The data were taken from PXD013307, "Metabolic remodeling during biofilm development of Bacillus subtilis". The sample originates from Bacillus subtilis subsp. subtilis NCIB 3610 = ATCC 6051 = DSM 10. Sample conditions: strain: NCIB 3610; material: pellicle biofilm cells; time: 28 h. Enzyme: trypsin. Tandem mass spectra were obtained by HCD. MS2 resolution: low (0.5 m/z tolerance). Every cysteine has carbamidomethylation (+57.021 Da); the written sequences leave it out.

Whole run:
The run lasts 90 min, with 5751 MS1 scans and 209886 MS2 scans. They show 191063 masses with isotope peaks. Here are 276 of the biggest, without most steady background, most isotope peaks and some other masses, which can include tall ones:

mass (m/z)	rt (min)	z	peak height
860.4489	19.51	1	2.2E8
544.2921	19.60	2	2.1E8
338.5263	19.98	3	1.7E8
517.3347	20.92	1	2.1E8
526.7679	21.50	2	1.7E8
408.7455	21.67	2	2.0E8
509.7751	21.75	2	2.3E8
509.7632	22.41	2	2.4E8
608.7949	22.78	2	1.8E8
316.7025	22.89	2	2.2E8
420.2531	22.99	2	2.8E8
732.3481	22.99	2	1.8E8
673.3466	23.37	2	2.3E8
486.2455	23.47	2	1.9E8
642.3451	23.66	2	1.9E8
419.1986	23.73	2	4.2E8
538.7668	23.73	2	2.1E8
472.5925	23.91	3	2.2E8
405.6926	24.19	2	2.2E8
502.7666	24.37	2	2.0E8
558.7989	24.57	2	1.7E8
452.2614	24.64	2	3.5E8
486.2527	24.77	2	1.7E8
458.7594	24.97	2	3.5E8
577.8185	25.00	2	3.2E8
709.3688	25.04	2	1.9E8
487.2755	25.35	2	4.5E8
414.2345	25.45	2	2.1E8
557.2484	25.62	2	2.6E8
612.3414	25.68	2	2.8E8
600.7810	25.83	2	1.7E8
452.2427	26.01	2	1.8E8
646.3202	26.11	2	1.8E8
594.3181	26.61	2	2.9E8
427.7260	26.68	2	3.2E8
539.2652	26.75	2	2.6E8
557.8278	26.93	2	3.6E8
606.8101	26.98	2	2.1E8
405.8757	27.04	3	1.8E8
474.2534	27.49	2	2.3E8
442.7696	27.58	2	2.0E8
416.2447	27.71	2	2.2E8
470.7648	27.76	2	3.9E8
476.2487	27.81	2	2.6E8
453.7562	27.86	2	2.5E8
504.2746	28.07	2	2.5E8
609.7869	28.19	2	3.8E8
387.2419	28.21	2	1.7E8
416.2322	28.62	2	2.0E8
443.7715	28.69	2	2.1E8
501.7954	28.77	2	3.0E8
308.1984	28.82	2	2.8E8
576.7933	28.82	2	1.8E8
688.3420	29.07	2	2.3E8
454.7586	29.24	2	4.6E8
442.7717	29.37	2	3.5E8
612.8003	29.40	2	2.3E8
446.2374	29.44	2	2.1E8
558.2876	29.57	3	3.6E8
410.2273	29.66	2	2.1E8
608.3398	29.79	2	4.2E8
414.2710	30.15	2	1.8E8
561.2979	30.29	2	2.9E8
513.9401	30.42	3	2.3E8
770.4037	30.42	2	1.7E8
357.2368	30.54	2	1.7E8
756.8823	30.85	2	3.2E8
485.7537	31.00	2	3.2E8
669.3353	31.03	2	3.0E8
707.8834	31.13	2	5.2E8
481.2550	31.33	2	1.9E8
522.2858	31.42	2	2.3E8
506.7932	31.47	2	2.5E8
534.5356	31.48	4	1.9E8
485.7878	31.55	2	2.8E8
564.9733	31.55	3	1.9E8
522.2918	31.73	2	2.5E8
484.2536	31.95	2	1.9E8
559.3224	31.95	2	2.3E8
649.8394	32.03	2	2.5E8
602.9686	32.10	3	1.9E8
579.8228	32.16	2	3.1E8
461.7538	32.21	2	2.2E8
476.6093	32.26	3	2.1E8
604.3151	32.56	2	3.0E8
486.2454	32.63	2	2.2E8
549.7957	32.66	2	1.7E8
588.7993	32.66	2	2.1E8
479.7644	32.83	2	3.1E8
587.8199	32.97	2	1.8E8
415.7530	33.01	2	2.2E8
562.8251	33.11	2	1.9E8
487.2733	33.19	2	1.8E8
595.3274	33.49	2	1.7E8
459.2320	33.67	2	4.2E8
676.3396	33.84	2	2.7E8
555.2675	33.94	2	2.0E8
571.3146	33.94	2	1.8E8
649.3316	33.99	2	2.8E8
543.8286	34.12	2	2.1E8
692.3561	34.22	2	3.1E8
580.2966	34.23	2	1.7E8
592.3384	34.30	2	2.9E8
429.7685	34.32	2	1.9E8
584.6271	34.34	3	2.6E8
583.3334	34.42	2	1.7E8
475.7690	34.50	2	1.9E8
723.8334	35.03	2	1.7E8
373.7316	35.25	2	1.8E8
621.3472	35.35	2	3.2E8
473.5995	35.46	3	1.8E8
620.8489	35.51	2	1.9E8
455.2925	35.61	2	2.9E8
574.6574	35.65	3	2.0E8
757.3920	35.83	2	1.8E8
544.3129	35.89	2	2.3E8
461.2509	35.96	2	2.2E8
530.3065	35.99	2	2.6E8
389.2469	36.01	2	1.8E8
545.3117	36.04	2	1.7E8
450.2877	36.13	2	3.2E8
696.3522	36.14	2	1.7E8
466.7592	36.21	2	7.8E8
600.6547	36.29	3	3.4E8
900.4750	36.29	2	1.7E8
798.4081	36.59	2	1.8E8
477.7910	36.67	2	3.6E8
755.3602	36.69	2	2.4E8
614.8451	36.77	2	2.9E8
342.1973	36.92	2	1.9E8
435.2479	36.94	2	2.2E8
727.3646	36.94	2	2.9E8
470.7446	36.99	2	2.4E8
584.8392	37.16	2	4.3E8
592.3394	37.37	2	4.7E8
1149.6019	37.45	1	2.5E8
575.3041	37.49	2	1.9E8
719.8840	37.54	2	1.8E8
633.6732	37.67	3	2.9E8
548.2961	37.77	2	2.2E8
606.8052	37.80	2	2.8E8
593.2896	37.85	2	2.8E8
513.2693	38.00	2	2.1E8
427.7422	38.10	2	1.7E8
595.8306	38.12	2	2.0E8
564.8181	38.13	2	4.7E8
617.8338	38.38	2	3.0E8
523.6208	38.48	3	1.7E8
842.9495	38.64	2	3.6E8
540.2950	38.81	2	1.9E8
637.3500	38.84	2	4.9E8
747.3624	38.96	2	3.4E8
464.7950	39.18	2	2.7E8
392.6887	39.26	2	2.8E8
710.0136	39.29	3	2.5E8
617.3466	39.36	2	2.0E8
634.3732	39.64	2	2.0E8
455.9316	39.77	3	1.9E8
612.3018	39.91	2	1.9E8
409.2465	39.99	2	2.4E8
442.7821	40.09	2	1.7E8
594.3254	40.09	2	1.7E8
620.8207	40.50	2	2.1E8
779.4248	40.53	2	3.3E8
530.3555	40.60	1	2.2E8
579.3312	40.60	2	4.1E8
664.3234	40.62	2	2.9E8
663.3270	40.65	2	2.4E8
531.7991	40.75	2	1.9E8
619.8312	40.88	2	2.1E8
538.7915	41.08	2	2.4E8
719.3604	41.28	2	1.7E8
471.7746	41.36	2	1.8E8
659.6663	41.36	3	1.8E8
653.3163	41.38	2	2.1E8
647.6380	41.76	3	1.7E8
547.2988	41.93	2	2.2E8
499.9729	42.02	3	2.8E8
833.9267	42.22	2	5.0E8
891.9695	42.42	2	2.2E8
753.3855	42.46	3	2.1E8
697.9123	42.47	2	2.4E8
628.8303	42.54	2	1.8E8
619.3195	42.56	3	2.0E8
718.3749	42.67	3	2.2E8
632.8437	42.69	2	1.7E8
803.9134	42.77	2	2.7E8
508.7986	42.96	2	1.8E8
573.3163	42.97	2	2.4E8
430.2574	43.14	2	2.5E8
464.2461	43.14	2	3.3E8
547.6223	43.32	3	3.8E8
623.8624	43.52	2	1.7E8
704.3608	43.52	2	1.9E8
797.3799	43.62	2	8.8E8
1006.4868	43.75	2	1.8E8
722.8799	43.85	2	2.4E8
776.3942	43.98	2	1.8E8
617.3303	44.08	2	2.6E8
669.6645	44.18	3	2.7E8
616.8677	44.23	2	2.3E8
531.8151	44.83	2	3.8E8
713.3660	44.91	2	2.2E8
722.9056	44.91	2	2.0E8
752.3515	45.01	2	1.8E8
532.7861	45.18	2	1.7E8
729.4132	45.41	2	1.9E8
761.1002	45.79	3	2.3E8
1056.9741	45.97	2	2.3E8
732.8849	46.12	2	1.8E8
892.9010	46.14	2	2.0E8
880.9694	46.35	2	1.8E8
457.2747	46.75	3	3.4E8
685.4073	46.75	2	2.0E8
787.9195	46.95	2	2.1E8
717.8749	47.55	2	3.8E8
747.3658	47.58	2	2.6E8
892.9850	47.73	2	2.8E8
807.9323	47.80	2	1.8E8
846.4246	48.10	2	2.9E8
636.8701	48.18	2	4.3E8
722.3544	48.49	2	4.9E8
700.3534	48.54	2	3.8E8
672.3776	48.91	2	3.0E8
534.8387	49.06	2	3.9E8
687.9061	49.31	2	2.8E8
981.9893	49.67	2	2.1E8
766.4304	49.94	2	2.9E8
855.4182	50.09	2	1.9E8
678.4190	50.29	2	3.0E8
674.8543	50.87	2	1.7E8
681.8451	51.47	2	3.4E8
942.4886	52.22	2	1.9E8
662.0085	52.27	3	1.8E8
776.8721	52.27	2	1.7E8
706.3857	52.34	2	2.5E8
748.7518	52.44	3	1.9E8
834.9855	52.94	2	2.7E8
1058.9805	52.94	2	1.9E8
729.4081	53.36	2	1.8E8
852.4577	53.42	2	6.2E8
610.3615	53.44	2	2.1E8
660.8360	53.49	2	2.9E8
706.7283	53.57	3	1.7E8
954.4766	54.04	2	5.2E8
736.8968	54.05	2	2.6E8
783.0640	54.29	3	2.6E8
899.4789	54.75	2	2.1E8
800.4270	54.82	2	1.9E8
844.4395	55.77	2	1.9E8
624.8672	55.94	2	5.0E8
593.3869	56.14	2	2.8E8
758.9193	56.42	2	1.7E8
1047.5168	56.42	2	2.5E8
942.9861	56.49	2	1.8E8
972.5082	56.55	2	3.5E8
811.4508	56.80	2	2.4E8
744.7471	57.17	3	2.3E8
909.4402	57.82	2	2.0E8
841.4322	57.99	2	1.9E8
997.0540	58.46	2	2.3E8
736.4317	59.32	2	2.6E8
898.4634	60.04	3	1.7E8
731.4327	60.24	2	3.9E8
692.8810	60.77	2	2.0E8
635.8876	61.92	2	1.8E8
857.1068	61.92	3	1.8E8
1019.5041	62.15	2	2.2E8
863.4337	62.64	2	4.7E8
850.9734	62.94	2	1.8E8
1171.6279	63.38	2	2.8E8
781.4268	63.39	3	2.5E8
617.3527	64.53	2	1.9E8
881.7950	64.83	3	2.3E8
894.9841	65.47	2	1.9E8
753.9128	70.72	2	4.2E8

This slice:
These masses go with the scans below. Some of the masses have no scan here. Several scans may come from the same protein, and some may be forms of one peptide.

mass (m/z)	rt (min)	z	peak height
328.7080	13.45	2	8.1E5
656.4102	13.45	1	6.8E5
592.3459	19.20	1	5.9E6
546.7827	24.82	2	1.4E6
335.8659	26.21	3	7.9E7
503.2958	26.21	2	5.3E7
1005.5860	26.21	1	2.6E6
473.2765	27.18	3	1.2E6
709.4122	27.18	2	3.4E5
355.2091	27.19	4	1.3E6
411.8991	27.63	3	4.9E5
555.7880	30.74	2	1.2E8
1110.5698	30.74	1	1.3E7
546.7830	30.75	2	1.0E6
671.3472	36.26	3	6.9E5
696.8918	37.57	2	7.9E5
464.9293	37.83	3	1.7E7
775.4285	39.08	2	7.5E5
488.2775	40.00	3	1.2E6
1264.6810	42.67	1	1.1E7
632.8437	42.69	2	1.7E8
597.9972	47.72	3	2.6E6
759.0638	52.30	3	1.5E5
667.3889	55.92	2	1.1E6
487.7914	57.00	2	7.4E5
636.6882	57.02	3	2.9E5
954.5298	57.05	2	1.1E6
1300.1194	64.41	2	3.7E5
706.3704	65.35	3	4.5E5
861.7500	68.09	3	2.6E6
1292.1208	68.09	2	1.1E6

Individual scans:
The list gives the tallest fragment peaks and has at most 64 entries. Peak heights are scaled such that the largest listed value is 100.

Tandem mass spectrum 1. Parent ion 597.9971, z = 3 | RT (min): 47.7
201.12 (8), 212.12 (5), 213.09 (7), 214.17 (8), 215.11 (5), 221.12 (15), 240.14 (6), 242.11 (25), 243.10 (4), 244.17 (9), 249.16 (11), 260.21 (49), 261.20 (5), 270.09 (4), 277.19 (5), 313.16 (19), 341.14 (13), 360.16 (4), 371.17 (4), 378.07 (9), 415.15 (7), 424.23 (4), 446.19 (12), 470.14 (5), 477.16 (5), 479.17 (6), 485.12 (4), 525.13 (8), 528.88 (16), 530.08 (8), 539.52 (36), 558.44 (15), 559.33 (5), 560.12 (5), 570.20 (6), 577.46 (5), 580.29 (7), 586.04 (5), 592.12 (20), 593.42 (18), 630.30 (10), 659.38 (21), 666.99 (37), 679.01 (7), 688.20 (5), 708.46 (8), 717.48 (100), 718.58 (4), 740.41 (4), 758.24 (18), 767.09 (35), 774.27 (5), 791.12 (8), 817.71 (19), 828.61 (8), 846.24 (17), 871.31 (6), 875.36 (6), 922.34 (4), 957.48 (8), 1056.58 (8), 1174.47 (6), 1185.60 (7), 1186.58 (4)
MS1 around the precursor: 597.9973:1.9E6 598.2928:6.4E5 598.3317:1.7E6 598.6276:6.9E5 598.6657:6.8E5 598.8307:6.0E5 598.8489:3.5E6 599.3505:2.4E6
Peak identities: no ion series assigned
Assignment: no peptide assigned

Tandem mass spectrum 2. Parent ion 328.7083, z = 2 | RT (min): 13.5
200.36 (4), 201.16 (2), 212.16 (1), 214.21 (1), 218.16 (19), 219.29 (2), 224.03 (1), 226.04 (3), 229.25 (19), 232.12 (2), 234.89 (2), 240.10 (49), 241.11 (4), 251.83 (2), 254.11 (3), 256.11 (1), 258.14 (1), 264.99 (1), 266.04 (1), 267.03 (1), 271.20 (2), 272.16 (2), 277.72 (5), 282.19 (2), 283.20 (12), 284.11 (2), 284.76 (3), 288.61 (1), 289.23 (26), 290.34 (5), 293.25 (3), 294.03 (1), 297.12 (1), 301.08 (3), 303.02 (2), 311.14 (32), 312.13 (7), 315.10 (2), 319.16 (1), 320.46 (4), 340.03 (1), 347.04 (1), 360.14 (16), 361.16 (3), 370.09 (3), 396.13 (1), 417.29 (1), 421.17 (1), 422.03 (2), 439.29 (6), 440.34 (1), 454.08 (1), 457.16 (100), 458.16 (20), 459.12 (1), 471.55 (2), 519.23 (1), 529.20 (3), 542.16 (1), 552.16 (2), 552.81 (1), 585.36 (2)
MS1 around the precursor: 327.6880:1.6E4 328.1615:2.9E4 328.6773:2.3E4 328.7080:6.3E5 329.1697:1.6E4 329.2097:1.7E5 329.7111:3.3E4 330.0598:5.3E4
Peak identities: 218.16 [y2 +AK] | 289.23 [y3 +A] | 360.14 [y4 +A] | 457.16 [y5 +P] | 229.25 [y5++] | 293.25 [y6++ +K] | 439.29 [b5] | 271.20 [y3-H2O] | 361.16 [y4 M+1] | 440.34 [b5 M+1] | 458.16 [y5 M+1]
Assignment: AKPAAAK
Match probability: 0.99
Protein: Large ribosomal subunit protein uL1 (rplA, Q06797)

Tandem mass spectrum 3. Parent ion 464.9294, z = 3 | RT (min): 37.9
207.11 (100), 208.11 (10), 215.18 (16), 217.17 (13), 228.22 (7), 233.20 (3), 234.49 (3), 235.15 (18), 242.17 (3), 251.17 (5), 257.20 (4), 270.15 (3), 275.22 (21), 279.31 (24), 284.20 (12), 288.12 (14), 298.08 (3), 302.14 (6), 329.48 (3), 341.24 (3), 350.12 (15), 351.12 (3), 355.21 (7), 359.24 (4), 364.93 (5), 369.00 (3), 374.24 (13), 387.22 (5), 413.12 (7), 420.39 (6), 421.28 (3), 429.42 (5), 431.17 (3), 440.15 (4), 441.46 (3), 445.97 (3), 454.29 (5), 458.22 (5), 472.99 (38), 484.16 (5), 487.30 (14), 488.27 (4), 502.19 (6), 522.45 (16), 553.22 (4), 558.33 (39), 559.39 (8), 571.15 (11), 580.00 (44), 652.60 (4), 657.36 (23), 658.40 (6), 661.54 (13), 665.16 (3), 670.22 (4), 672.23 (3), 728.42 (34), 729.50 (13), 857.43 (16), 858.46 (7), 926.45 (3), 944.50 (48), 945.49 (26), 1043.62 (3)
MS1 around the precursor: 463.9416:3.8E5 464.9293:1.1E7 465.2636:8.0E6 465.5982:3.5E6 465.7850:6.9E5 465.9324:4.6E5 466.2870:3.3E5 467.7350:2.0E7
Peak identities: 275.22 [y2 +KK] | 374.24 [y3 +V] | 487.30 [y4 +L] | 558.33 [y5 +A] | 657.36 [y6 +V] | 728.42 [y7 +A] | 364.93 [y7++] | 857.43 [y8 +E] | 429.42 [y8++] | 944.50 [y9 +S] | 472.99 [y9++] | 1043.62 [y10 +V] | 522.45 [y10++] | 580.00 [y11++ +D] | 661.54 [y12++ +Y] | 235.15 [b2 +AY] | 350.12 [b3 +D] | 665.16 [b6 +VSE] | 431.17 [b4-H2O] | 207.11 [a2] | 351.12 [b3 M+1] | 488.27 [y4 M+1] | 559.39 [y5 M+1] | 658.40 [y6 M+1] | 729.50 [y7 M+1] | 858.46 [y8 M+1] | 945.49 [y9 M+1]
Assignment: AYDVSEAVALVKK
Match probability: 0.99
Protein: Large ribosomal subunit protein uL1 (rplA, Q06797)

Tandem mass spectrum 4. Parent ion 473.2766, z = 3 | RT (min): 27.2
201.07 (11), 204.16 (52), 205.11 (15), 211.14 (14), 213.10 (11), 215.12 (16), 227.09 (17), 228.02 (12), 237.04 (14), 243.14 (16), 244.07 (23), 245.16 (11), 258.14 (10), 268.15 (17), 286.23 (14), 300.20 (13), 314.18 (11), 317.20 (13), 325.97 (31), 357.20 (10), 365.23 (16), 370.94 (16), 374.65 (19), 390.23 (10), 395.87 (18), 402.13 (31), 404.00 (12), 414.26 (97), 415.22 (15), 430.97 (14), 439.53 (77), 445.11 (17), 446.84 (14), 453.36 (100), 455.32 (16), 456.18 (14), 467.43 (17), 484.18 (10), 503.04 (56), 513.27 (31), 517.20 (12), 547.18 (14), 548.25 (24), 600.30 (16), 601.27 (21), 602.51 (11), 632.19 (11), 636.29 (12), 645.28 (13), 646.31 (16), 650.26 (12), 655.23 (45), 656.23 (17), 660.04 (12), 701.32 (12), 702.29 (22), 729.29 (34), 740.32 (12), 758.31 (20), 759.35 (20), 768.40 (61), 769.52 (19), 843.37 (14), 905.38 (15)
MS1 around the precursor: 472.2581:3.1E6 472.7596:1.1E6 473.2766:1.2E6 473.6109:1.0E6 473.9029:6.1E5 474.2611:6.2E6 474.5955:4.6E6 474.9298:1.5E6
Peak identities: 204.16 [y2 +GK] | 317.20 [y3 +I] | 414.26 [y4 +P] | 513.27 [y5 +V] | 325.97 [y6++ +H] | 439.53 [y8++ +NI] | 402.13 [y11+++ +K[+70.0419]AG] | 660.04 [y12++ +D] | 215.12 [b2 +VD] | 484.18 [b4 +K[+70.0419]A] | 655.23 [b6 +GN] | 768.40 [b7 +I] | 905.38 [b8 +H] | 453.36 [b8++] | 636.29 [b12++] | 300.20 [y3-NH3] | 503.04 [b9++ or y10++] | 415.22 [y4 M+1] | 656.23 [b6 M+1] | 769.52 [b7 M+1]
Assignment: VDK[+70.0419]AGNIHVPIGK
Match probability: 0.85
Protein: Large ribosomal subunit protein uL1 (rplA, Q06797)

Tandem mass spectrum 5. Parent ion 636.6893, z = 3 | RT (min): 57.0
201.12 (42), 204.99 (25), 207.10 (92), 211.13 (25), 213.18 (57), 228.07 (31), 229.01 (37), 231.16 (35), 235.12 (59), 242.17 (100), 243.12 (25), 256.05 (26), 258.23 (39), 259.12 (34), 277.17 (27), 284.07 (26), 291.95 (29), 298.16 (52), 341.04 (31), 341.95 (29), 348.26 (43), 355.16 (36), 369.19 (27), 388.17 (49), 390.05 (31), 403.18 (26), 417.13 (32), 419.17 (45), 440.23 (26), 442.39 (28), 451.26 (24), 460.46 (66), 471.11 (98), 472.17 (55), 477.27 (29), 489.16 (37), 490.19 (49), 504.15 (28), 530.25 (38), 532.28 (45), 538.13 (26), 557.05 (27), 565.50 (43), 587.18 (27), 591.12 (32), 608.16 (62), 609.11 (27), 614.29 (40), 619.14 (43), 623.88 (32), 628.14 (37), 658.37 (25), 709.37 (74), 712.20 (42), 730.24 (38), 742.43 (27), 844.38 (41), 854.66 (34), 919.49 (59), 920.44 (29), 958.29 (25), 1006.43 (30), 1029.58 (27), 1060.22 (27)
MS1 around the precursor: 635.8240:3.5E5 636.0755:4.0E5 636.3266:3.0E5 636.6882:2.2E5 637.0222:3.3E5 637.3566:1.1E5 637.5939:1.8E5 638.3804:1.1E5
Peak identities: 388.17 [y4] | 608.16 [y6 +GY] | 709.37 [y7 +T] | 919.49 [y9 +PL] | 460.46 [y9++] | 1006.43 [y10 +S] | 235.12 [b2 +AY] | 348.26 [b3 +L] | 419.17 [b4 +A] | 532.28 [b5 +L] | 451.26 [y9-H2O++] | 207.10 [a2] | 609.11 [y6 M+1] | 920.44 [y9 M+1]
Assignment: AYLALLQESPLTGYAVAK
Match probability: 0.99
Protein: Uncharacterized protein YrhO (yrhO, O05405)

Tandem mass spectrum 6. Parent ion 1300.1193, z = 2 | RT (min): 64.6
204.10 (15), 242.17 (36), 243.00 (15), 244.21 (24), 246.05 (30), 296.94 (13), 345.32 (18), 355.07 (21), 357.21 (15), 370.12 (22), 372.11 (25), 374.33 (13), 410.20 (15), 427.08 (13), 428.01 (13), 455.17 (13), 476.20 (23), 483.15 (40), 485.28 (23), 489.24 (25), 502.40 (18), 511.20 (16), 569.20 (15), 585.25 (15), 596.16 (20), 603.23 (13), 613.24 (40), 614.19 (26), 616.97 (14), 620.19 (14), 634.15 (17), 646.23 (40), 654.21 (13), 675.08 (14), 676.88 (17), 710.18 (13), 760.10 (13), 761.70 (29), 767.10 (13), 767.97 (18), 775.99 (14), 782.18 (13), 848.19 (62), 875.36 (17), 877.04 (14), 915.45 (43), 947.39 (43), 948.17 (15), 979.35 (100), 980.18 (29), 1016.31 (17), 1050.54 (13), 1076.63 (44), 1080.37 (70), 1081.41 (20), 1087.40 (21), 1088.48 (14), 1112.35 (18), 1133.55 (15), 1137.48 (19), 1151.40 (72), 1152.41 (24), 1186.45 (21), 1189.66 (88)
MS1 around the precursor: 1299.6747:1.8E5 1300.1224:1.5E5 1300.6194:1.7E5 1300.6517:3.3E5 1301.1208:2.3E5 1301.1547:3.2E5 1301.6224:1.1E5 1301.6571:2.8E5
Peak identities: 204.10 [y2 +GK] | 489.24 [y5 +GEV] | 620.19 [y6 +M] | 979.35 [y9 +PDM[+15.9949]] | 1080.37 [y10 +T] | 1151.40 [y11 +A] | 242.17 [b2 +IQ] | 370.12 [b3 +Q] | 427.08 [b4 +G] | 613.24 [b5 +W] | 875.36 [b7 +FD] | 1137.48 [b9 +FD] | 603.23 [y6-NH3] | 410.20 [b4-NH3] | 596.16 [b5-NH3] | 585.25 [a5] | 980.18 [y9 M+1] | 1081.41 [y10 M+1] | 1152.41 [y11 M+1]
Assignment: IQQGWFDFDVIVATPDM[+15.9949]MGEVGK
Match probability: 0.90
Alternatives: IQQGWFDFDVIVATPDMM[+15.9949]GEVGK (confidence 0.05)
Protein: Large ribosomal subunit protein uL1 (rplA, Q06797)

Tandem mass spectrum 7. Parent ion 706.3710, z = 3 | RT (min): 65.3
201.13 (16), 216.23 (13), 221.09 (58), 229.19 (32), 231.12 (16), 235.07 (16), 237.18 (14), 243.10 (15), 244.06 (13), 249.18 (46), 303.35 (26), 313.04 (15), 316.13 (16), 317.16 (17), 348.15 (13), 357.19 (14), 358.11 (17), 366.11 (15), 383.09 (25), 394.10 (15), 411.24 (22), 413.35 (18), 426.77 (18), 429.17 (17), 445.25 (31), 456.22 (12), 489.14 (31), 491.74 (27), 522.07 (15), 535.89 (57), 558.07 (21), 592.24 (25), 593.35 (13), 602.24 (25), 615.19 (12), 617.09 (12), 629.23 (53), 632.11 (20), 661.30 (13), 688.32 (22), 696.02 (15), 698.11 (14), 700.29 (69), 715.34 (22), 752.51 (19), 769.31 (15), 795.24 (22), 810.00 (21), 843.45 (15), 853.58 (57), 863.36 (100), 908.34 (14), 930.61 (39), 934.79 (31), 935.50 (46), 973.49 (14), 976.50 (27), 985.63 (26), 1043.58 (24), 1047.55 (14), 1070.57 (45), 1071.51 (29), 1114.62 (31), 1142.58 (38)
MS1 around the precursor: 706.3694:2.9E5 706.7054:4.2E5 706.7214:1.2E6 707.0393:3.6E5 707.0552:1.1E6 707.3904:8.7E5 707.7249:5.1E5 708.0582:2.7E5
Peak identities: 303.35 [y2 +RK] | 489.14 [y4 +AD] | 602.24 [y5 +I] | 715.34 [y6 +L] | 843.45 [y7 +Q] | 930.61 [y8 +S] | 1043.58 [y9 +L] | 1114.62 [y10 +A] | 558.07 [y10++] | 696.02 [y12++ +EF] | 752.51 [y13++ +L] | 810.00 [y14++ +D] | 853.58 [y15++ +S] | 934.79 [y16++ +Y] | 985.63 [y17++ +T] | 249.18 [b2 +FT] | 231.12 [b2-H2O] | 394.10 [b3-H2O] | 221.09 [a2] | 700.29 [precursor-H2O+++]
Assignment: FTYSDLEFALSQLIADRK
Match probability: 0.99
Protein: Epimerase family protein YfhF (yfhF, O31574)

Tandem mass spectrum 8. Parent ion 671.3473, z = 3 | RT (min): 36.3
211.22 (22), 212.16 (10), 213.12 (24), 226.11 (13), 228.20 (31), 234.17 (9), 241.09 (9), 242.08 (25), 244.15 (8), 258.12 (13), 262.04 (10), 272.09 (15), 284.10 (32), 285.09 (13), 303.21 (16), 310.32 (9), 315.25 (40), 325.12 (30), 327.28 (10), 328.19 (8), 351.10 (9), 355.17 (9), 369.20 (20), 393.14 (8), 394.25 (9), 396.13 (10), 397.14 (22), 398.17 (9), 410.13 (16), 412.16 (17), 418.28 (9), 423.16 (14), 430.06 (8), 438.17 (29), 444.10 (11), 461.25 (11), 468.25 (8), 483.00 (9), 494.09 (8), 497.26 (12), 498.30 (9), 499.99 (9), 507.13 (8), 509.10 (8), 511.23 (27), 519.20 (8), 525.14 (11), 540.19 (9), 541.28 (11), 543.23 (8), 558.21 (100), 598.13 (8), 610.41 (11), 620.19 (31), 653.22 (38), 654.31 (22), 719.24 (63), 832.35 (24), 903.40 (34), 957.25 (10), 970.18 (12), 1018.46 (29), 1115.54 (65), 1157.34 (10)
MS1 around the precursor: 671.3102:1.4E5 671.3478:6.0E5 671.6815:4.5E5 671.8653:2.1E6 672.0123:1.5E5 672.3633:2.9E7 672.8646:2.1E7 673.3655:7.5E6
Peak identities: 315.25 [y3 +PAK] | 511.23 [y5 +PV] | 610.41 [y6 +V] | 499.99 [y9++ +PQY] | 272.09 [b3 +GDV] | 620.19 [b12++] | 397.14 [y4-NH3] | 244.15 [a3]
Assignment: GDVFVSHGNTPQYVPVPAK
Match probability: 0.50
Protein: Uncharacterized protein YrhO (yrhO, O05405), if the peptide is right

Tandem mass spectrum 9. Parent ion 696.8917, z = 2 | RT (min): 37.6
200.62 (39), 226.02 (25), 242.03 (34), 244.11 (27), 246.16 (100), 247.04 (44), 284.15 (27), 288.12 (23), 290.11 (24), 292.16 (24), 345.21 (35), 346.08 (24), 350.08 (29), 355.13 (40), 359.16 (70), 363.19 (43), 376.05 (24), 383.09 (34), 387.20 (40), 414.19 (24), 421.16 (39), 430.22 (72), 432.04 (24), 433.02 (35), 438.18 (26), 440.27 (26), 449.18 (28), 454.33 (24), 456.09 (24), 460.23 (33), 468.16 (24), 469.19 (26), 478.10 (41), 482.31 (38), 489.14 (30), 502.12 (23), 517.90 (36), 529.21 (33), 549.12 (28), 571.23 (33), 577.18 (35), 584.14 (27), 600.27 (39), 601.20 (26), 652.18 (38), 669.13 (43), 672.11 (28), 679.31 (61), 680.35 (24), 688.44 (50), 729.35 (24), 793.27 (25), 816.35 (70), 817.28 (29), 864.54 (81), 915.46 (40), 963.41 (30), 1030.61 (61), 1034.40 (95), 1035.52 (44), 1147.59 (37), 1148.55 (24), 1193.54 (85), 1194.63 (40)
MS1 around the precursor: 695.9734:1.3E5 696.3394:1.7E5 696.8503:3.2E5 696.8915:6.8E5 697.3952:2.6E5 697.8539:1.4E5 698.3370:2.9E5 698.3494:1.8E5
Peak identities: 246.16 [y2 +VK] | 359.16 [y3 +L] | 430.22 [y4 +A] | 529.21 [y5 +V] | 600.27 [y6 +A] | 729.35 [y7 +E] | 816.35 [y8 +S] | 915.46 [y9 +V] | 1030.61 [y10 +D] | 1193.54 [y11 +Y] | 363.19 [b3 +KAY] | 478.10 [b4 +D] | 577.18 [b5 +V] | 793.27 [b7 +SE] | 963.41 [b9 +AV] | 1034.40 [b10 +A] | 1147.59 [b11 +L] | 345.21 [b3-H2O] | 460.23 [b4-H2O] | 549.12 [a5] | 817.28 [y8 M+1] | 1035.52 [b10 M+1] | 1148.55 [b11 M+1] | 1194.63 [y11 M+1]
Assignment: KAYDVSEAVALVK
Match probability: 0.99
Protein: Large ribosomal subunit protein uL1 (rplA, Q06797)

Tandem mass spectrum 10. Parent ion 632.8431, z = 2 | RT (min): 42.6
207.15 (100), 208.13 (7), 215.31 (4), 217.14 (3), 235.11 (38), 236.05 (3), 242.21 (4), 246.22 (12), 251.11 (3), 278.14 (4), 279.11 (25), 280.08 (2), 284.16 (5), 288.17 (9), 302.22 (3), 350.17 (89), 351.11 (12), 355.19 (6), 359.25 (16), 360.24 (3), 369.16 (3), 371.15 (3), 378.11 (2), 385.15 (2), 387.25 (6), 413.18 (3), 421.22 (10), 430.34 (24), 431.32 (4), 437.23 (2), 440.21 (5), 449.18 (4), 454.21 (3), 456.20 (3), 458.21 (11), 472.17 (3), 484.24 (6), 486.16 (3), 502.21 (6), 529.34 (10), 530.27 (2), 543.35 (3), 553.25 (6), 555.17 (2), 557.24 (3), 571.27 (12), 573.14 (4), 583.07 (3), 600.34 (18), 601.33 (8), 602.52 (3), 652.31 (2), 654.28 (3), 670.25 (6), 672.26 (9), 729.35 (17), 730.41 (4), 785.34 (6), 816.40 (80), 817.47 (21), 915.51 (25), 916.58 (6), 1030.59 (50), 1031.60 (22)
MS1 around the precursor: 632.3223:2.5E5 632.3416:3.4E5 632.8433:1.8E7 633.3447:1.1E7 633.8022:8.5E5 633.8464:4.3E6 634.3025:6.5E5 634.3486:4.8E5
Against scan 3, this peptide measures about 128.09 Da lighter. Shared peaks include that scan's b2 and b3. Shifted by that mass: scan 3's y3 to 246.22 (y2 here), y4 to 359.25 (y3 here), y5 to 430.34 (y4 here), y6 to 529.34 (y5 here), y7 to 600.34 (y6 here).
Peak identities: 246.22 [y2 +VK] | 359.25 [y3 +L] | 430.34 [y4 +A] | 529.34 [y5 +V] | 600.34 [y6 +A] | 729.35 [y7 +E] | 816.40 [y8 +S] | 915.51 [y9 +V] | 458.21 [y9++] | 1030.59 [y10 +D] | 235.11 [b2 +AY] | 350.17 [b3 +D] | 449.18 [b4 +V] | 413.18 [y4-NH3] | 217.14 [b2-H2O] | 207.15 [a2] | 421.22 [a4] | 351.11 [b3 M+1] | 360.24 [y3 M+1] | 530.27 [y5 M+1] | 601.33 [y6 M+1] | 730.41 [y7 M+1] | 817.47 [y8 M+1] | 916.58 [y9 M+1] | 1031.60 [y10 M+1]
Assignment: AYDVSEAVALVK
Match probability: 0.99
Protein: Large ribosomal subunit protein uL1 (rplA, Q06797)

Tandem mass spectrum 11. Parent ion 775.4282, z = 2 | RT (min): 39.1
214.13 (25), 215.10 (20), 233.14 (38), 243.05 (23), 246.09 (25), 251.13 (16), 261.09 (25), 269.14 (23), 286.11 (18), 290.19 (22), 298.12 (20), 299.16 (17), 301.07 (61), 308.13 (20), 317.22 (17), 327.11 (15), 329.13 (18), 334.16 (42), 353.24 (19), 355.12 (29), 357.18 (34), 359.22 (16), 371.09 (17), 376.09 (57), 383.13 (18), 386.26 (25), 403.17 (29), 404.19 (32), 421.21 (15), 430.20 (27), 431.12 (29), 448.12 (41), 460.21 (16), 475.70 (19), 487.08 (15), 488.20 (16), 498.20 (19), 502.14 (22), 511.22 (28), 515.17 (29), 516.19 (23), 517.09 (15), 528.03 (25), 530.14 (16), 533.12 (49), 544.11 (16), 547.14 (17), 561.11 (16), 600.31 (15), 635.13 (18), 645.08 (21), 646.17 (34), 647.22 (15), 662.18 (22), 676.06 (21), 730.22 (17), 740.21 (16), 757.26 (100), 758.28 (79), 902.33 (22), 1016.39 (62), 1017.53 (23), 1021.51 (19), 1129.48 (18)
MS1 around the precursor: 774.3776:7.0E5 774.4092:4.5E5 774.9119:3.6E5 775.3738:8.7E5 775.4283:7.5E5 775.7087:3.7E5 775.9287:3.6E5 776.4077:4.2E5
Against scan 9, this peptide measures about 157.07 Da heavier. Recurring here: that scan's y2, y3, y4 and y6. Moved by the same mass: that scan's b4 to 635.13 (b5 here).
Peak identities: 246.09 [y2 +VK] | 359.22 [y3 +L] | 430.20 [y4 +A] | 600.31 [y6 +AV] | 286.11 [b2 +SK[+70.0419]] | 357.18 [b3 +A] | 635.13 [b5 +YD] | 1021.51 [b9] | 269.14 [b2-NH3] | 502.14 [b4-H2O] | 329.13 [a3] | 511.22 [y5-H2O or b9++]
Assignment: SK[+70.0419]AYDVSEAVALVK
Match probability: 0.80
Protein: Large ribosomal subunit protein uL1 (rplA, Q06797), if the peptide is right

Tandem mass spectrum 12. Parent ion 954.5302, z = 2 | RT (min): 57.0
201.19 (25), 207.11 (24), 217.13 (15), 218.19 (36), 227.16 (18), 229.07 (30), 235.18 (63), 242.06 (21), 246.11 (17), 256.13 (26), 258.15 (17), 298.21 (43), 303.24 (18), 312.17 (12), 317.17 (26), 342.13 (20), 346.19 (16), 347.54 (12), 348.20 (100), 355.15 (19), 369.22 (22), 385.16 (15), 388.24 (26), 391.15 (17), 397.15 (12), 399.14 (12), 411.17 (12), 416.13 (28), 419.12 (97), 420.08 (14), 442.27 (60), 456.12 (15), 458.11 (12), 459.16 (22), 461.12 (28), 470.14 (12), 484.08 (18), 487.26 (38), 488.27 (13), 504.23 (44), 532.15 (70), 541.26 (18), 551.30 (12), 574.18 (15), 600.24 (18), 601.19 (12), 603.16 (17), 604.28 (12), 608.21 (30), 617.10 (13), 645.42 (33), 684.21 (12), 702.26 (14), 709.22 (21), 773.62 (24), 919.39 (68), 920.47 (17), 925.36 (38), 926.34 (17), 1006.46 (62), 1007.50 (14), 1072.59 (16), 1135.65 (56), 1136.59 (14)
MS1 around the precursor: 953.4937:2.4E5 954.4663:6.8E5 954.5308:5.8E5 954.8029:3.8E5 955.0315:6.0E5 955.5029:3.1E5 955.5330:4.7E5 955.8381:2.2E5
The same neutral mass as scan 5, in a different charge state and at about the same time. Shared peaks include scan 5's b3, b4, b5, y4, y6, y7, y9 and y10.
Peak identities: 218.19 [y2 +AK] | 317.17 [y3 +V] | 388.24 [y4 +A] | 551.30 [y5 +Y] | 608.21 [y6 +G] | 709.22 [y7 +T] | 919.39 [y9 +PL] | 1006.46 [y10 +S] | 1135.65 [y11 +E] | 235.18 [b2 +AY] | 348.20 [b3 +L] | 419.12 [b4 +A] | 532.15 [b5 +L] | 645.42 [b6 +L] | 773.62 [b7 +Q] | 201.19 [y2-NH3] | 217.13 [b2-H2O] | 207.11 [a2] | 391.15 [a4] | 504.23 [y10++ or a5] | 420.08 [b4 M+1] | 920.47 [y9 M+1] | 1007.50 [y10 M+1] | 1136.59 [y11 M+1]
Assignment: AYLALLQESPLTGYAVAK
Match probability: 0.99
Protein: Uncharacterized protein YrhO (yrhO, O05405)

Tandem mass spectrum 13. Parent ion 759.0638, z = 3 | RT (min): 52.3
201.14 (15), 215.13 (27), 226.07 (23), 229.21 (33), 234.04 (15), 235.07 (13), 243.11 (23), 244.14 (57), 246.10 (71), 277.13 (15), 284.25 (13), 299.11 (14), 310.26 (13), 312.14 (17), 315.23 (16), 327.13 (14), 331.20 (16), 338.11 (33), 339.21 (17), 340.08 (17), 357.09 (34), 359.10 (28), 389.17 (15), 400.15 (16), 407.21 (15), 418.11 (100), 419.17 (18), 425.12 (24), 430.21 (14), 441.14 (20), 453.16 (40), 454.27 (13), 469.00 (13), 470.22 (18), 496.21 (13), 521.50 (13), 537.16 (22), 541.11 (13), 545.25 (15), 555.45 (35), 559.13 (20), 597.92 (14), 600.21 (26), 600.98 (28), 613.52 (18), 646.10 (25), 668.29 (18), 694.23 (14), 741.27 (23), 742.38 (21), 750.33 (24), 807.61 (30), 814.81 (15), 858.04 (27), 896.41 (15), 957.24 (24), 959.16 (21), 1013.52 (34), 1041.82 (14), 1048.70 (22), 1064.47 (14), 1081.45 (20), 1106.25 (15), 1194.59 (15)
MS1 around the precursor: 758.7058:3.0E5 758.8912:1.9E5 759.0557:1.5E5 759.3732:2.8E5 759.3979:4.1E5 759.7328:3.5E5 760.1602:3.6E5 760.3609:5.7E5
Peak identities: 389.17 [y3 +LTR] | 545.25 [y5 +GV] | 896.41 [y8 +HLT] | 807.61 [y16++] | 858.04 [y17++ +T] | 959.16 [y19++ +AM] | 246.10 [b2 +MN] | 359.10 [b3 +I] | 430.21 [b4 +A] | 470.22 [y4-H2O] | 331.20 [a3] | 541.11 [b11++ or y10++] | 597.92 [y11++ or b12++] | 1081.45 [b11 or y10] | 1194.59 [y11 or b12]
Assignment: MNIAMTGGTGFLGQHLTGVLTR
Match probability: 0.99
Protein: Epimerase family protein YfhF (yfhF, O31574)

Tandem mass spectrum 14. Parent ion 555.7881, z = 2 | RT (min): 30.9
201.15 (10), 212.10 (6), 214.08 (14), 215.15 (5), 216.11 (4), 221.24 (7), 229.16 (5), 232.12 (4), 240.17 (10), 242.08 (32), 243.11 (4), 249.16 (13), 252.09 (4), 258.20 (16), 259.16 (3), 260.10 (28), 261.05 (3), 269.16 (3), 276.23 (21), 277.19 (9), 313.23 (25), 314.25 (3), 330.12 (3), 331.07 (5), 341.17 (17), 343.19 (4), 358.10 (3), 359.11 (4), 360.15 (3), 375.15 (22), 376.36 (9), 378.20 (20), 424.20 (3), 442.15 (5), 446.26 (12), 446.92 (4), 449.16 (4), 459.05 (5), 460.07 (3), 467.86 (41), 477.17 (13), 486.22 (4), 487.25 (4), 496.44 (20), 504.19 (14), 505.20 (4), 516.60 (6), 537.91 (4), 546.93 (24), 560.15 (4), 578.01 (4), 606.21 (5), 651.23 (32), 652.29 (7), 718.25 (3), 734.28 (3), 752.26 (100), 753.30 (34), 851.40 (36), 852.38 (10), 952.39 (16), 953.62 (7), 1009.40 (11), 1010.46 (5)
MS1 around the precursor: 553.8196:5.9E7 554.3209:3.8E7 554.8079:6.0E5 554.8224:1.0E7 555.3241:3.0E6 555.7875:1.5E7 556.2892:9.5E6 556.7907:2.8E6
Peak identities: 276.23 [y2 +EK] | 375.15 [y3 +V] | 504.19 [y4 +E] | 651.23 [y5 +F] | 752.26 [y6 +T] | 851.40 [y7 +V] | 952.39 [y8 +T] | 477.17 [y8++] | 1009.40 [y9 +G] | 260.10 [b3 +TGT] | 359.11 [b4 +V] | 358.10 [y3-NH3] | 486.22 [y4-H2O] | 487.25 [y4-NH3] | 734.28 [y6-H2O] | 467.86 [y8-H2O++] | 496.44 [y9-H2O++] | 242.08 [b3-H2O] | 341.17 [b4-H2O] | 442.15 [b5-H2O] | 718.25 [b7-H2O] | 232.12 [a3] | 331.07 [a4] | 546.93 [precursor-H2O++] | 652.29 [y5 M+1] | 753.30 [y6 M+1] | 852.38 [y7 M+1] | 1010.46 [y9 M+1]
Assignment: TGTVTFEVEK
Match probability: 0.99
Protein: Large ribosomal subunit protein uL1 (rplA, Q06797)

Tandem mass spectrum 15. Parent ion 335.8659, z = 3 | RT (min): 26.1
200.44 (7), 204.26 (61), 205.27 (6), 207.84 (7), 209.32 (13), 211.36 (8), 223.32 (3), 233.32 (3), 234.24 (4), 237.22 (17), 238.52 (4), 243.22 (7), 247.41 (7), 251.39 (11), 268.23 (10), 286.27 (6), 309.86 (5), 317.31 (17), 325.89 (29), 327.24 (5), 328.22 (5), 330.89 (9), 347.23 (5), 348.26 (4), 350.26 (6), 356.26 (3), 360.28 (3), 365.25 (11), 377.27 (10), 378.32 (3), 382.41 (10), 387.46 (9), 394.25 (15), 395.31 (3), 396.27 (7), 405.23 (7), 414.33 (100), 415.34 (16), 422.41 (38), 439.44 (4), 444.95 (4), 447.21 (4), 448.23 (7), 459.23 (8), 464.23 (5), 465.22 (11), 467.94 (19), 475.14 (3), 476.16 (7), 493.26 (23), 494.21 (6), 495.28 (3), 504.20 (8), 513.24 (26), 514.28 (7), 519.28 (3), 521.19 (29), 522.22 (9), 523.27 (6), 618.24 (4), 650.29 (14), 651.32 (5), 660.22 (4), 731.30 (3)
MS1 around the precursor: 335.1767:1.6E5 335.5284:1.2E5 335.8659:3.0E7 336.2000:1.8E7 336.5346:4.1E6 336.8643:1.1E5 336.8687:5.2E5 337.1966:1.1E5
Compared with scan 4, this peptide measures about 412.23 Da lighter. Shared peaks include that scan's y2, y3, y4, y5 and y6++. Moved by the same mass: that scan's b6 to 243.22 (b3 here), b7 to 356.26 (b4 here), b8 to 493.26 (b5 here).
Peak identities: 204.26 [y2 +GK] | 317.31 [y3 +I] | 414.33 [y4 +P] | 513.24 [y5 +V] | 650.29 [y6 +H] | 325.89 [y6++] | 382.41 [y7++ +I] | 467.94 [y9++ +GN] | 243.22 [b3 +AGN] | 356.26 [b4 +I] | 493.26 [b5 +H] | 415.34 [y4 M+1] | 494.21 [b5 M+1] | 514.28 [y5 M+1] | 651.32 [y6 M+1]
Assignment: AGNIHVPIGK
Match probability: 0.99
Protein: Large ribosomal subunit protein uL1 (rplA, Q06797)

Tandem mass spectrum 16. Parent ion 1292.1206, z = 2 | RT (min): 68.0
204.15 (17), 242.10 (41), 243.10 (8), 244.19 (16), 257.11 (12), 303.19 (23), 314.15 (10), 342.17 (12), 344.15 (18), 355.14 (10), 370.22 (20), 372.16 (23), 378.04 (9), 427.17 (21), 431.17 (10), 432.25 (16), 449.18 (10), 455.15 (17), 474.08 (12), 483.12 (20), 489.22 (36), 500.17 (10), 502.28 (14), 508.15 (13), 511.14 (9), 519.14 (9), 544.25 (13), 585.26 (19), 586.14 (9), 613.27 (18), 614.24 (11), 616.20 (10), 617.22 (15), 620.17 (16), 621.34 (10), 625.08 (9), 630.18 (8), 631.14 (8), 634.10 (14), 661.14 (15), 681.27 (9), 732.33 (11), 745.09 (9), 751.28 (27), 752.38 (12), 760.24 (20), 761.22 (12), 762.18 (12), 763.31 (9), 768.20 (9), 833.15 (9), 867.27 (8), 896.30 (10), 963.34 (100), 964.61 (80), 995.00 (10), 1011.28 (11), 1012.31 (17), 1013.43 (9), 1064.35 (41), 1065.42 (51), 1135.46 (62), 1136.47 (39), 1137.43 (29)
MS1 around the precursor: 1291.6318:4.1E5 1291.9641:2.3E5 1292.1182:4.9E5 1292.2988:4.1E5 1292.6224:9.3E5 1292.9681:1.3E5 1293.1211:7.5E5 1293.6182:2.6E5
Against scan 6, the neutral mass is about 16.00 Da lighter. The peaks in common include that scan's b2, b3, b4, b5, b9, y2, y5 and y6. Moved by the same mass: scan 6's y9 to 963.34, y10 to 1064.35, y11 to 1135.46.
Peak identities: 204.15 [y2 +GK] | 303.19 [y3 +V] | 432.25 [y4 +E] | 489.22 [y5 +G] | 620.17 [y6 +M] | 751.28 [y7 +M] | 963.34 [y9 +PD] | 1064.35 [y10 +T] | 1135.46 [y11 +A] | 242.10 [b2 +IQ] | 370.22 [b3 +Q] | 427.17 [b4 +G] | 613.27 [b5 +W] | 760.24 [b6 +F] | 1137.43 [b9 +DFD] | 342.17 [a3] | 585.26 [a5] | 732.33 [a6] | 752.38 [y7 M+1] | 761.22 [b6 M+1] | 1136.47 [y11 M+1]
Assignment: IQQGWFDFDVIVATPDMMGEVGK
Match probability: 0.99
Protein: Large ribosomal subunit protein uL1 (rplA, Q06797)

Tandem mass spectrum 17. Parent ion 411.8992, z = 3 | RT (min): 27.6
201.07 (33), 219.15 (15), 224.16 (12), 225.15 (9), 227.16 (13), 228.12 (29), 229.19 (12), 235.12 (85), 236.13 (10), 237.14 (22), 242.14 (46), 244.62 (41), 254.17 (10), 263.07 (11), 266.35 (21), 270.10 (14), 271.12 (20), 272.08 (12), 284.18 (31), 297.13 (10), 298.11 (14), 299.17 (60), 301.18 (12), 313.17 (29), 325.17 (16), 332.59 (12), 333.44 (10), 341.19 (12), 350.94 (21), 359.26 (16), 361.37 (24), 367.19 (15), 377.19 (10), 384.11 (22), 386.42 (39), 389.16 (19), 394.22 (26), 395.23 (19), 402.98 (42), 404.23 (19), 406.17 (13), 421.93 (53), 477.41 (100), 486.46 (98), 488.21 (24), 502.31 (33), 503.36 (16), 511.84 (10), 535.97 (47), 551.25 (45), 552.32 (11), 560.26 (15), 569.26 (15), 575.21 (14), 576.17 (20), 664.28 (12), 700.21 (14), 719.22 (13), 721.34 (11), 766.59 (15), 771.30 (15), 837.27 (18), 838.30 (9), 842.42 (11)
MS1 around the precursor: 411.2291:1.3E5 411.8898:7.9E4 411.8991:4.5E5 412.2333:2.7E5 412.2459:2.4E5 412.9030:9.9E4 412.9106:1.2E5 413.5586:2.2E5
Peak identities: 389.16 [y3 +VDR] | 502.31 [y4 +L] | 350.94 [y5++ +K[+70.0419]] | 386.42 [y6++ +A] | 842.42 [y7 +A] | 421.93 [y7++] | 486.46 [y8++ +E] | 535.97 [y9++ +V] | 263.07 [b2 +YV] | 235.12 [a2] | 406.17 [precursor-H2O+++]
Assignment: YVEAAK[+70.0419]LVDR
Match probability: 0.80
Protein: Large ribosomal subunit protein uL1 (rplA, Q06797), if the peptide is right

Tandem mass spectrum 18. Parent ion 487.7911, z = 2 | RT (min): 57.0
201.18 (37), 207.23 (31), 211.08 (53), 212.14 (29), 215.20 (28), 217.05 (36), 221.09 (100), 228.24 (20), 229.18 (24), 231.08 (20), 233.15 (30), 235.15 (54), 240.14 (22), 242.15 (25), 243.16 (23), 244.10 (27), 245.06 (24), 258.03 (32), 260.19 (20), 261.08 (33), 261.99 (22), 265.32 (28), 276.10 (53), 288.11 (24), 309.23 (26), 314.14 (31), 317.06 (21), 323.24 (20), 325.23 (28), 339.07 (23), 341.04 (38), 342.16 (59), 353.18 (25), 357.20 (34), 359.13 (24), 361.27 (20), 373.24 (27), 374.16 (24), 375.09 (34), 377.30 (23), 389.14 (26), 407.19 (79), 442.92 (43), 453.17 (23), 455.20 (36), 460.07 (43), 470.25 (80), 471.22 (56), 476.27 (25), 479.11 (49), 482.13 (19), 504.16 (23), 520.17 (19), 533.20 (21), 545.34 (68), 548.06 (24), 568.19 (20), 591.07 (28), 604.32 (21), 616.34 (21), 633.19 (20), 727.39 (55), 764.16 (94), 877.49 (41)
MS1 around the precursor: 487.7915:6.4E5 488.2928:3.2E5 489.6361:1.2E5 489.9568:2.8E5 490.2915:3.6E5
Peak identities: 407.19 [y3 +PYK] | 520.17 [y4 +L] | 877.49 [y7 +LMI] | 211.08 [b2 +PL] | 342.16 [b3 +M] | 455.20 [b4 +I] | 389.14 [y3-H2O] | 616.34 [y5-NH3] | 314.14 [a3] | 479.11 [precursor-H2O++]
Assignment: PLMILPYK
Match probability: 0.98
Protein: Epimerase family protein YfhF (yfhF, O31574)

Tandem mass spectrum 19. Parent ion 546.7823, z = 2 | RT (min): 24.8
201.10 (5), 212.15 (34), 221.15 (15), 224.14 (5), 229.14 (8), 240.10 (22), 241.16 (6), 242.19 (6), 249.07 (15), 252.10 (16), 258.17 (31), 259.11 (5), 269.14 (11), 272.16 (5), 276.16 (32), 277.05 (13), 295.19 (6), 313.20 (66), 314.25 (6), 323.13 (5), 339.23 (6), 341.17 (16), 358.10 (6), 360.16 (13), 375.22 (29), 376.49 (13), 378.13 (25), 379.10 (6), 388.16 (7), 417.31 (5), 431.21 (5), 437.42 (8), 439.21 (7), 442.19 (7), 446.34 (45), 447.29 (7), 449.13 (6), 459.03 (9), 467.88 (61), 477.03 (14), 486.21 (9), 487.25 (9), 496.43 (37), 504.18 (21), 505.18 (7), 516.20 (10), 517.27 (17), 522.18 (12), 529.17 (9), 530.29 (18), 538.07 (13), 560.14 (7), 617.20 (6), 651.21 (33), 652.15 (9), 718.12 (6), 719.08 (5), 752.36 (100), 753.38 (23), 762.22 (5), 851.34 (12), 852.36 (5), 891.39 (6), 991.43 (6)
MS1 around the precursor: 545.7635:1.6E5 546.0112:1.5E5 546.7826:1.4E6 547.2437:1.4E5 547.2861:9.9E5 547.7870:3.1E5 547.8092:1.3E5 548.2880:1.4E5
Peak identities: no ion series assigned
Assignment: no reliable match

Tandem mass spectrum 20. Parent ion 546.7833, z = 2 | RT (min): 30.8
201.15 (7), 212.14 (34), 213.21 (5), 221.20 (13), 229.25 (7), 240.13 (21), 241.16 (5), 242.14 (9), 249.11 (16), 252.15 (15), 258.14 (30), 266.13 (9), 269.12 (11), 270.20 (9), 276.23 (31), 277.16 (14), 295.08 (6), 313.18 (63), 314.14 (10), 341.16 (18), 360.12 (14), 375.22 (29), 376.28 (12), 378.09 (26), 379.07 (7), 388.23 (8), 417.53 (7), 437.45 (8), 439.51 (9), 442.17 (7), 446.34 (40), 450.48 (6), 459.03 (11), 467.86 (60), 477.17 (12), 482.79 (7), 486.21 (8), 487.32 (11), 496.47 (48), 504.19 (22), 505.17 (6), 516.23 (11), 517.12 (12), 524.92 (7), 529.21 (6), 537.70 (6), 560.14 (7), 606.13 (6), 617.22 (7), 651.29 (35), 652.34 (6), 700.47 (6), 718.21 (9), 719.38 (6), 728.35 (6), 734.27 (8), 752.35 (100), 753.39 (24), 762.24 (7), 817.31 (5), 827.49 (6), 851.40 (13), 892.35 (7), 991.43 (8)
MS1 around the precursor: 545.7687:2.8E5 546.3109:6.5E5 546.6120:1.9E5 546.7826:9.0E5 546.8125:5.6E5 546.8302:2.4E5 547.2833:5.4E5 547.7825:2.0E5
Peak identities: no ion series assigned
Assignment: none found

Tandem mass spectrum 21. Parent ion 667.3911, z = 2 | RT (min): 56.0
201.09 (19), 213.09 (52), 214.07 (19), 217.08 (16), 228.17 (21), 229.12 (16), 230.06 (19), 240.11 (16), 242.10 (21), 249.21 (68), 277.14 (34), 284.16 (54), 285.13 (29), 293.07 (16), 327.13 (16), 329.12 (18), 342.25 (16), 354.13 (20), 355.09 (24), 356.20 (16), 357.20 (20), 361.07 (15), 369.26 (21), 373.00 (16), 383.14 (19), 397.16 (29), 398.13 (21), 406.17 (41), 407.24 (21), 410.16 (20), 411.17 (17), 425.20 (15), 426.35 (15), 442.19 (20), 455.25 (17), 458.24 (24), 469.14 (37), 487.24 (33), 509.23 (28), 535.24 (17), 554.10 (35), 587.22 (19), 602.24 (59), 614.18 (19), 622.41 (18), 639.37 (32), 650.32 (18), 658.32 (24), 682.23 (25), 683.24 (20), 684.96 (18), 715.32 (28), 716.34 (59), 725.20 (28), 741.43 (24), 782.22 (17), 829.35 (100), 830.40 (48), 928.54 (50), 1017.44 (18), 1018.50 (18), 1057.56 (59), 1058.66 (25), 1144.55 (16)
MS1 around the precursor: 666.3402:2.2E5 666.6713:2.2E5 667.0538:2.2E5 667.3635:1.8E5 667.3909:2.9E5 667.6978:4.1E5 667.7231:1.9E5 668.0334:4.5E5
Peak identities: 587.22 [y5] | 716.34 [y6 +E] | 829.35 [y7 +L] | 928.54 [y8 +V] | 1057.56 [y9 +E] | 277.14 [b2 +IY] | 406.17 [b3 +E] | 369.26 [y3-H2O] | 487.24 [b4-H2O] | 249.21 [a2] | 1018.50 [a9] | 658.32 [precursor-H2O++] | 830.40 [y7 M+1] | 1058.66 [y9 M+1]
Assignment: IYEVLESLVIR
Match probability: 0.50
Alternatives: IYEVLESLVLR (confidence 0.50)
Protein: Uncharacterized protein YrhO (yrhO, O05405)

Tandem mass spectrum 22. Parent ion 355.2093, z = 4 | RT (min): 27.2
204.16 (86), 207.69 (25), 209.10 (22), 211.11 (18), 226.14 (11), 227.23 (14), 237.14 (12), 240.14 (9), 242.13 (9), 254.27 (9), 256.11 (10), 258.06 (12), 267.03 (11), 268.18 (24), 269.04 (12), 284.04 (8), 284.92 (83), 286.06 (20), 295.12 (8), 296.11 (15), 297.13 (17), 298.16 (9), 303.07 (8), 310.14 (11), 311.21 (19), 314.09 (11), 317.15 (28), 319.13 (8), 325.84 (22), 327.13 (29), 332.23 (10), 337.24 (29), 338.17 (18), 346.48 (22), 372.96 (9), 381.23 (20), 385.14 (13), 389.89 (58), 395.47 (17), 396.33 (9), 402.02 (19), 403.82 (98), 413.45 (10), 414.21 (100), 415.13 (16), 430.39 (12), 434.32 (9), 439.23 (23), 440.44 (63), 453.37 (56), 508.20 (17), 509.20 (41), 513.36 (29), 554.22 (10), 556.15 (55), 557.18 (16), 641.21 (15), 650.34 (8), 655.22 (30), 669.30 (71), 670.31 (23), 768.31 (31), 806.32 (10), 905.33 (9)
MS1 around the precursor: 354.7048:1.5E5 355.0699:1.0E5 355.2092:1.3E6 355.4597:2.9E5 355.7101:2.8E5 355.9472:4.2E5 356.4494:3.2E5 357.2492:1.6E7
The same neutral mass as scan 4, at another charge and at about the same time. Recurring here: scan 4's b8, b8++, y2, y3, y4, y5, y6++ and y8++.
Peak identities: 204.16 [y2 +GK] | 317.15 [y3 +I] | 414.21 [y4 +P] | 513.36 [y5 +V] | 650.34 [y6 +H] | 325.84 [y6++] | 439.23 [y8++ +NI] | 440.44 [y12+++] | 655.22 [b6] | 768.31 [b7 +I] | 905.33 [b8 +H] | 453.37 [b8++] | 385.14 [a3 or b7++] | 415.13 [y4 M+1]
Assignment: VDK[+70.0419]AGNIHVPIGK
Match probability: 0.75
Protein: Large ribosomal subunit protein uL1 (rplA, Q06797), if the peptide is right

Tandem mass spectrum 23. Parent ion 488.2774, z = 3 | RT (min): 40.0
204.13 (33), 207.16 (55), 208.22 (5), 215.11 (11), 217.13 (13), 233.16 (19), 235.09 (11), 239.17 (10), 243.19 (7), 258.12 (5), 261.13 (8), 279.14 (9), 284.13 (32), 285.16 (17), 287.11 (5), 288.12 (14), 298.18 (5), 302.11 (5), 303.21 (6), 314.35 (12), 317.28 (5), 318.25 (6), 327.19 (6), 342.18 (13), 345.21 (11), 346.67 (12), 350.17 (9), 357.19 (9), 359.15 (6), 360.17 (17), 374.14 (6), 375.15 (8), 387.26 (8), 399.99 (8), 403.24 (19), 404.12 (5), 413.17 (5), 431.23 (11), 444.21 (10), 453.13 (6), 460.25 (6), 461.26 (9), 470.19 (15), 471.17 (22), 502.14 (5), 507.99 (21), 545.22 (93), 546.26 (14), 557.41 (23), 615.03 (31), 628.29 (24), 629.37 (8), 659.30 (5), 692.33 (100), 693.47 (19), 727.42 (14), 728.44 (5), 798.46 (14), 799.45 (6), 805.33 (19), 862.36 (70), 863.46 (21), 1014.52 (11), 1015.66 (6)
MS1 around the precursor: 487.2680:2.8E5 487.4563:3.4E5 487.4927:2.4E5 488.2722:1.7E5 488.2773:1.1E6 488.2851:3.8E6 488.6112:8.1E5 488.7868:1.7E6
Peak identities: 345.21 [y2 +K[+70.0419]K] | 444.21 [y3 +V] | 279.14 [y4++ +L] | 628.29 [y5 +A] | 727.42 [y6 +V] | 798.46 [y7 +A] | 399.99 [y7++] | 1014.52 [y9 +SE] | 507.99 [y9++] | 615.03 [y11++ +DV] | 235.09 [b2 +AY] | 350.17 [b3 +D] | 327.19 [y2-H2O] | 217.13 [b2-H2O] | 207.16 [a2] | 557.41 [y4 or y10++] | 629.37 [y5 M+1] | 728.44 [y6 M+1] | 799.45 [y7 M+1] | 1015.66 [y9 M+1]
Assignment: AYDVSEAVALVK[+70.0419]K
Match probability: 0.40
Alternatives: AYDVSEAVALVKK[+70.0419] (confidence 0.05)
Protein: Large ribosomal subunit protein uL1 (rplA, Q06797), if the peptide is right

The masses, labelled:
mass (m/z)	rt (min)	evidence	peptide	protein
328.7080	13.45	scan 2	AKPAAAK	rplA
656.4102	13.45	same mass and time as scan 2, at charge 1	AKPAAAK	rplA
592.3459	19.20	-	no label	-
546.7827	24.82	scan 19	no label	-
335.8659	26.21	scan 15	AGNIHVPIGK	rplA
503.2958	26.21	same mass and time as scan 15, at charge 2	AGNIHVPIGK	rplA
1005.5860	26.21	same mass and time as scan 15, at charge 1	AGNIHVPIGK	rplA
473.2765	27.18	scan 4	VDK[+70.0419]AGNIHVPIGK	rplA
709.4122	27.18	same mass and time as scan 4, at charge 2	VDK[+70.0419]AGNIHVPIGK	rplA
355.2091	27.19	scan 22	VDK[+70.0419]AGNIHVPIGK (uncertain)	rplA, if the peptide is right
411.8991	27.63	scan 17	YVEAAK[+70.0419]LVDR (uncertain)	rplA, if the peptide is right
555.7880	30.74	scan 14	TGTVTFEVEK	rplA
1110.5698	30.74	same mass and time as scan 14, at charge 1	TGTVTFEVEK	rplA
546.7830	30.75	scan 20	no label	-
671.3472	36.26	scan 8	GDVFVSHGNTPQYVPVPAK (only a guess)	yrhO, if the peptide is right
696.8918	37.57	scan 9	KAYDVSEAVALVK	rplA
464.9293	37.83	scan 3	AYDVSEAVALVKK	rplA
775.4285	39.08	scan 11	SK[+70.0419]AYDVSEAVALVK (uncertain)	rplA, if the peptide is right
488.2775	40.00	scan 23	AYDVSEAVALVK[+70.0419]K (only a guess)	rplA, if the peptide is right
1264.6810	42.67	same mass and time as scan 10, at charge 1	AYDVSEAVALVK	rplA
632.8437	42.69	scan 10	AYDVSEAVALVK	rplA
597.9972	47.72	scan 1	no label	-
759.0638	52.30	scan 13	MNIAMTGGTGFLGQHLTGVLTR	yfhF
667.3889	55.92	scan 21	IYEVLESLVIR (I or L uncertain)	yrhO
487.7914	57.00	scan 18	PLMILPYK	yfhF
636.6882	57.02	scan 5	AYLALLQESPLTGYAVAK	yrhO
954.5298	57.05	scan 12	AYLALLQESPLTGYAVAK	yrhO
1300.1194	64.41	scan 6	IQQGWFDFDVIVATPDM[+15.9949]MGEVGK (site uncertain)	rplA
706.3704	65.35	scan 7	FTYSDLEFALSQLIADRK	yfhF
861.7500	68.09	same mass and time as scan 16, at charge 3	IQQGWFDFDVIVATPDMMGEVGK	rplA
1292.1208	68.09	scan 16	IQQGWFDFDVIVATPDMMGEVGK	rplA

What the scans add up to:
- Scans 2, 3, 4, 6, 9, 10, 14, 15 and 16: 8 peptides of Large ribosomal subunit protein uL1 (rplA, Q06797). These scans cover residues 19-32, 104-126, 142-151, 165-177 and 199-205 of its 232 residues. Scans 11, 17, 22 and 23 may belong here too.
- Scans 5, 12 and 21: 2 peptides of Uncharacterized protein YrhO (yrhO, O05405). These scans cover residues 21-38 and 47-57 of its 275 residues. Scan 8 may belong here too.
- Scans 7, 13 and 18: 3 peptides of Epimerase family protein YfhF (yfhF, O31574). These scans cover residues 1-22, 175-182 and 284-301 of its 303 residues.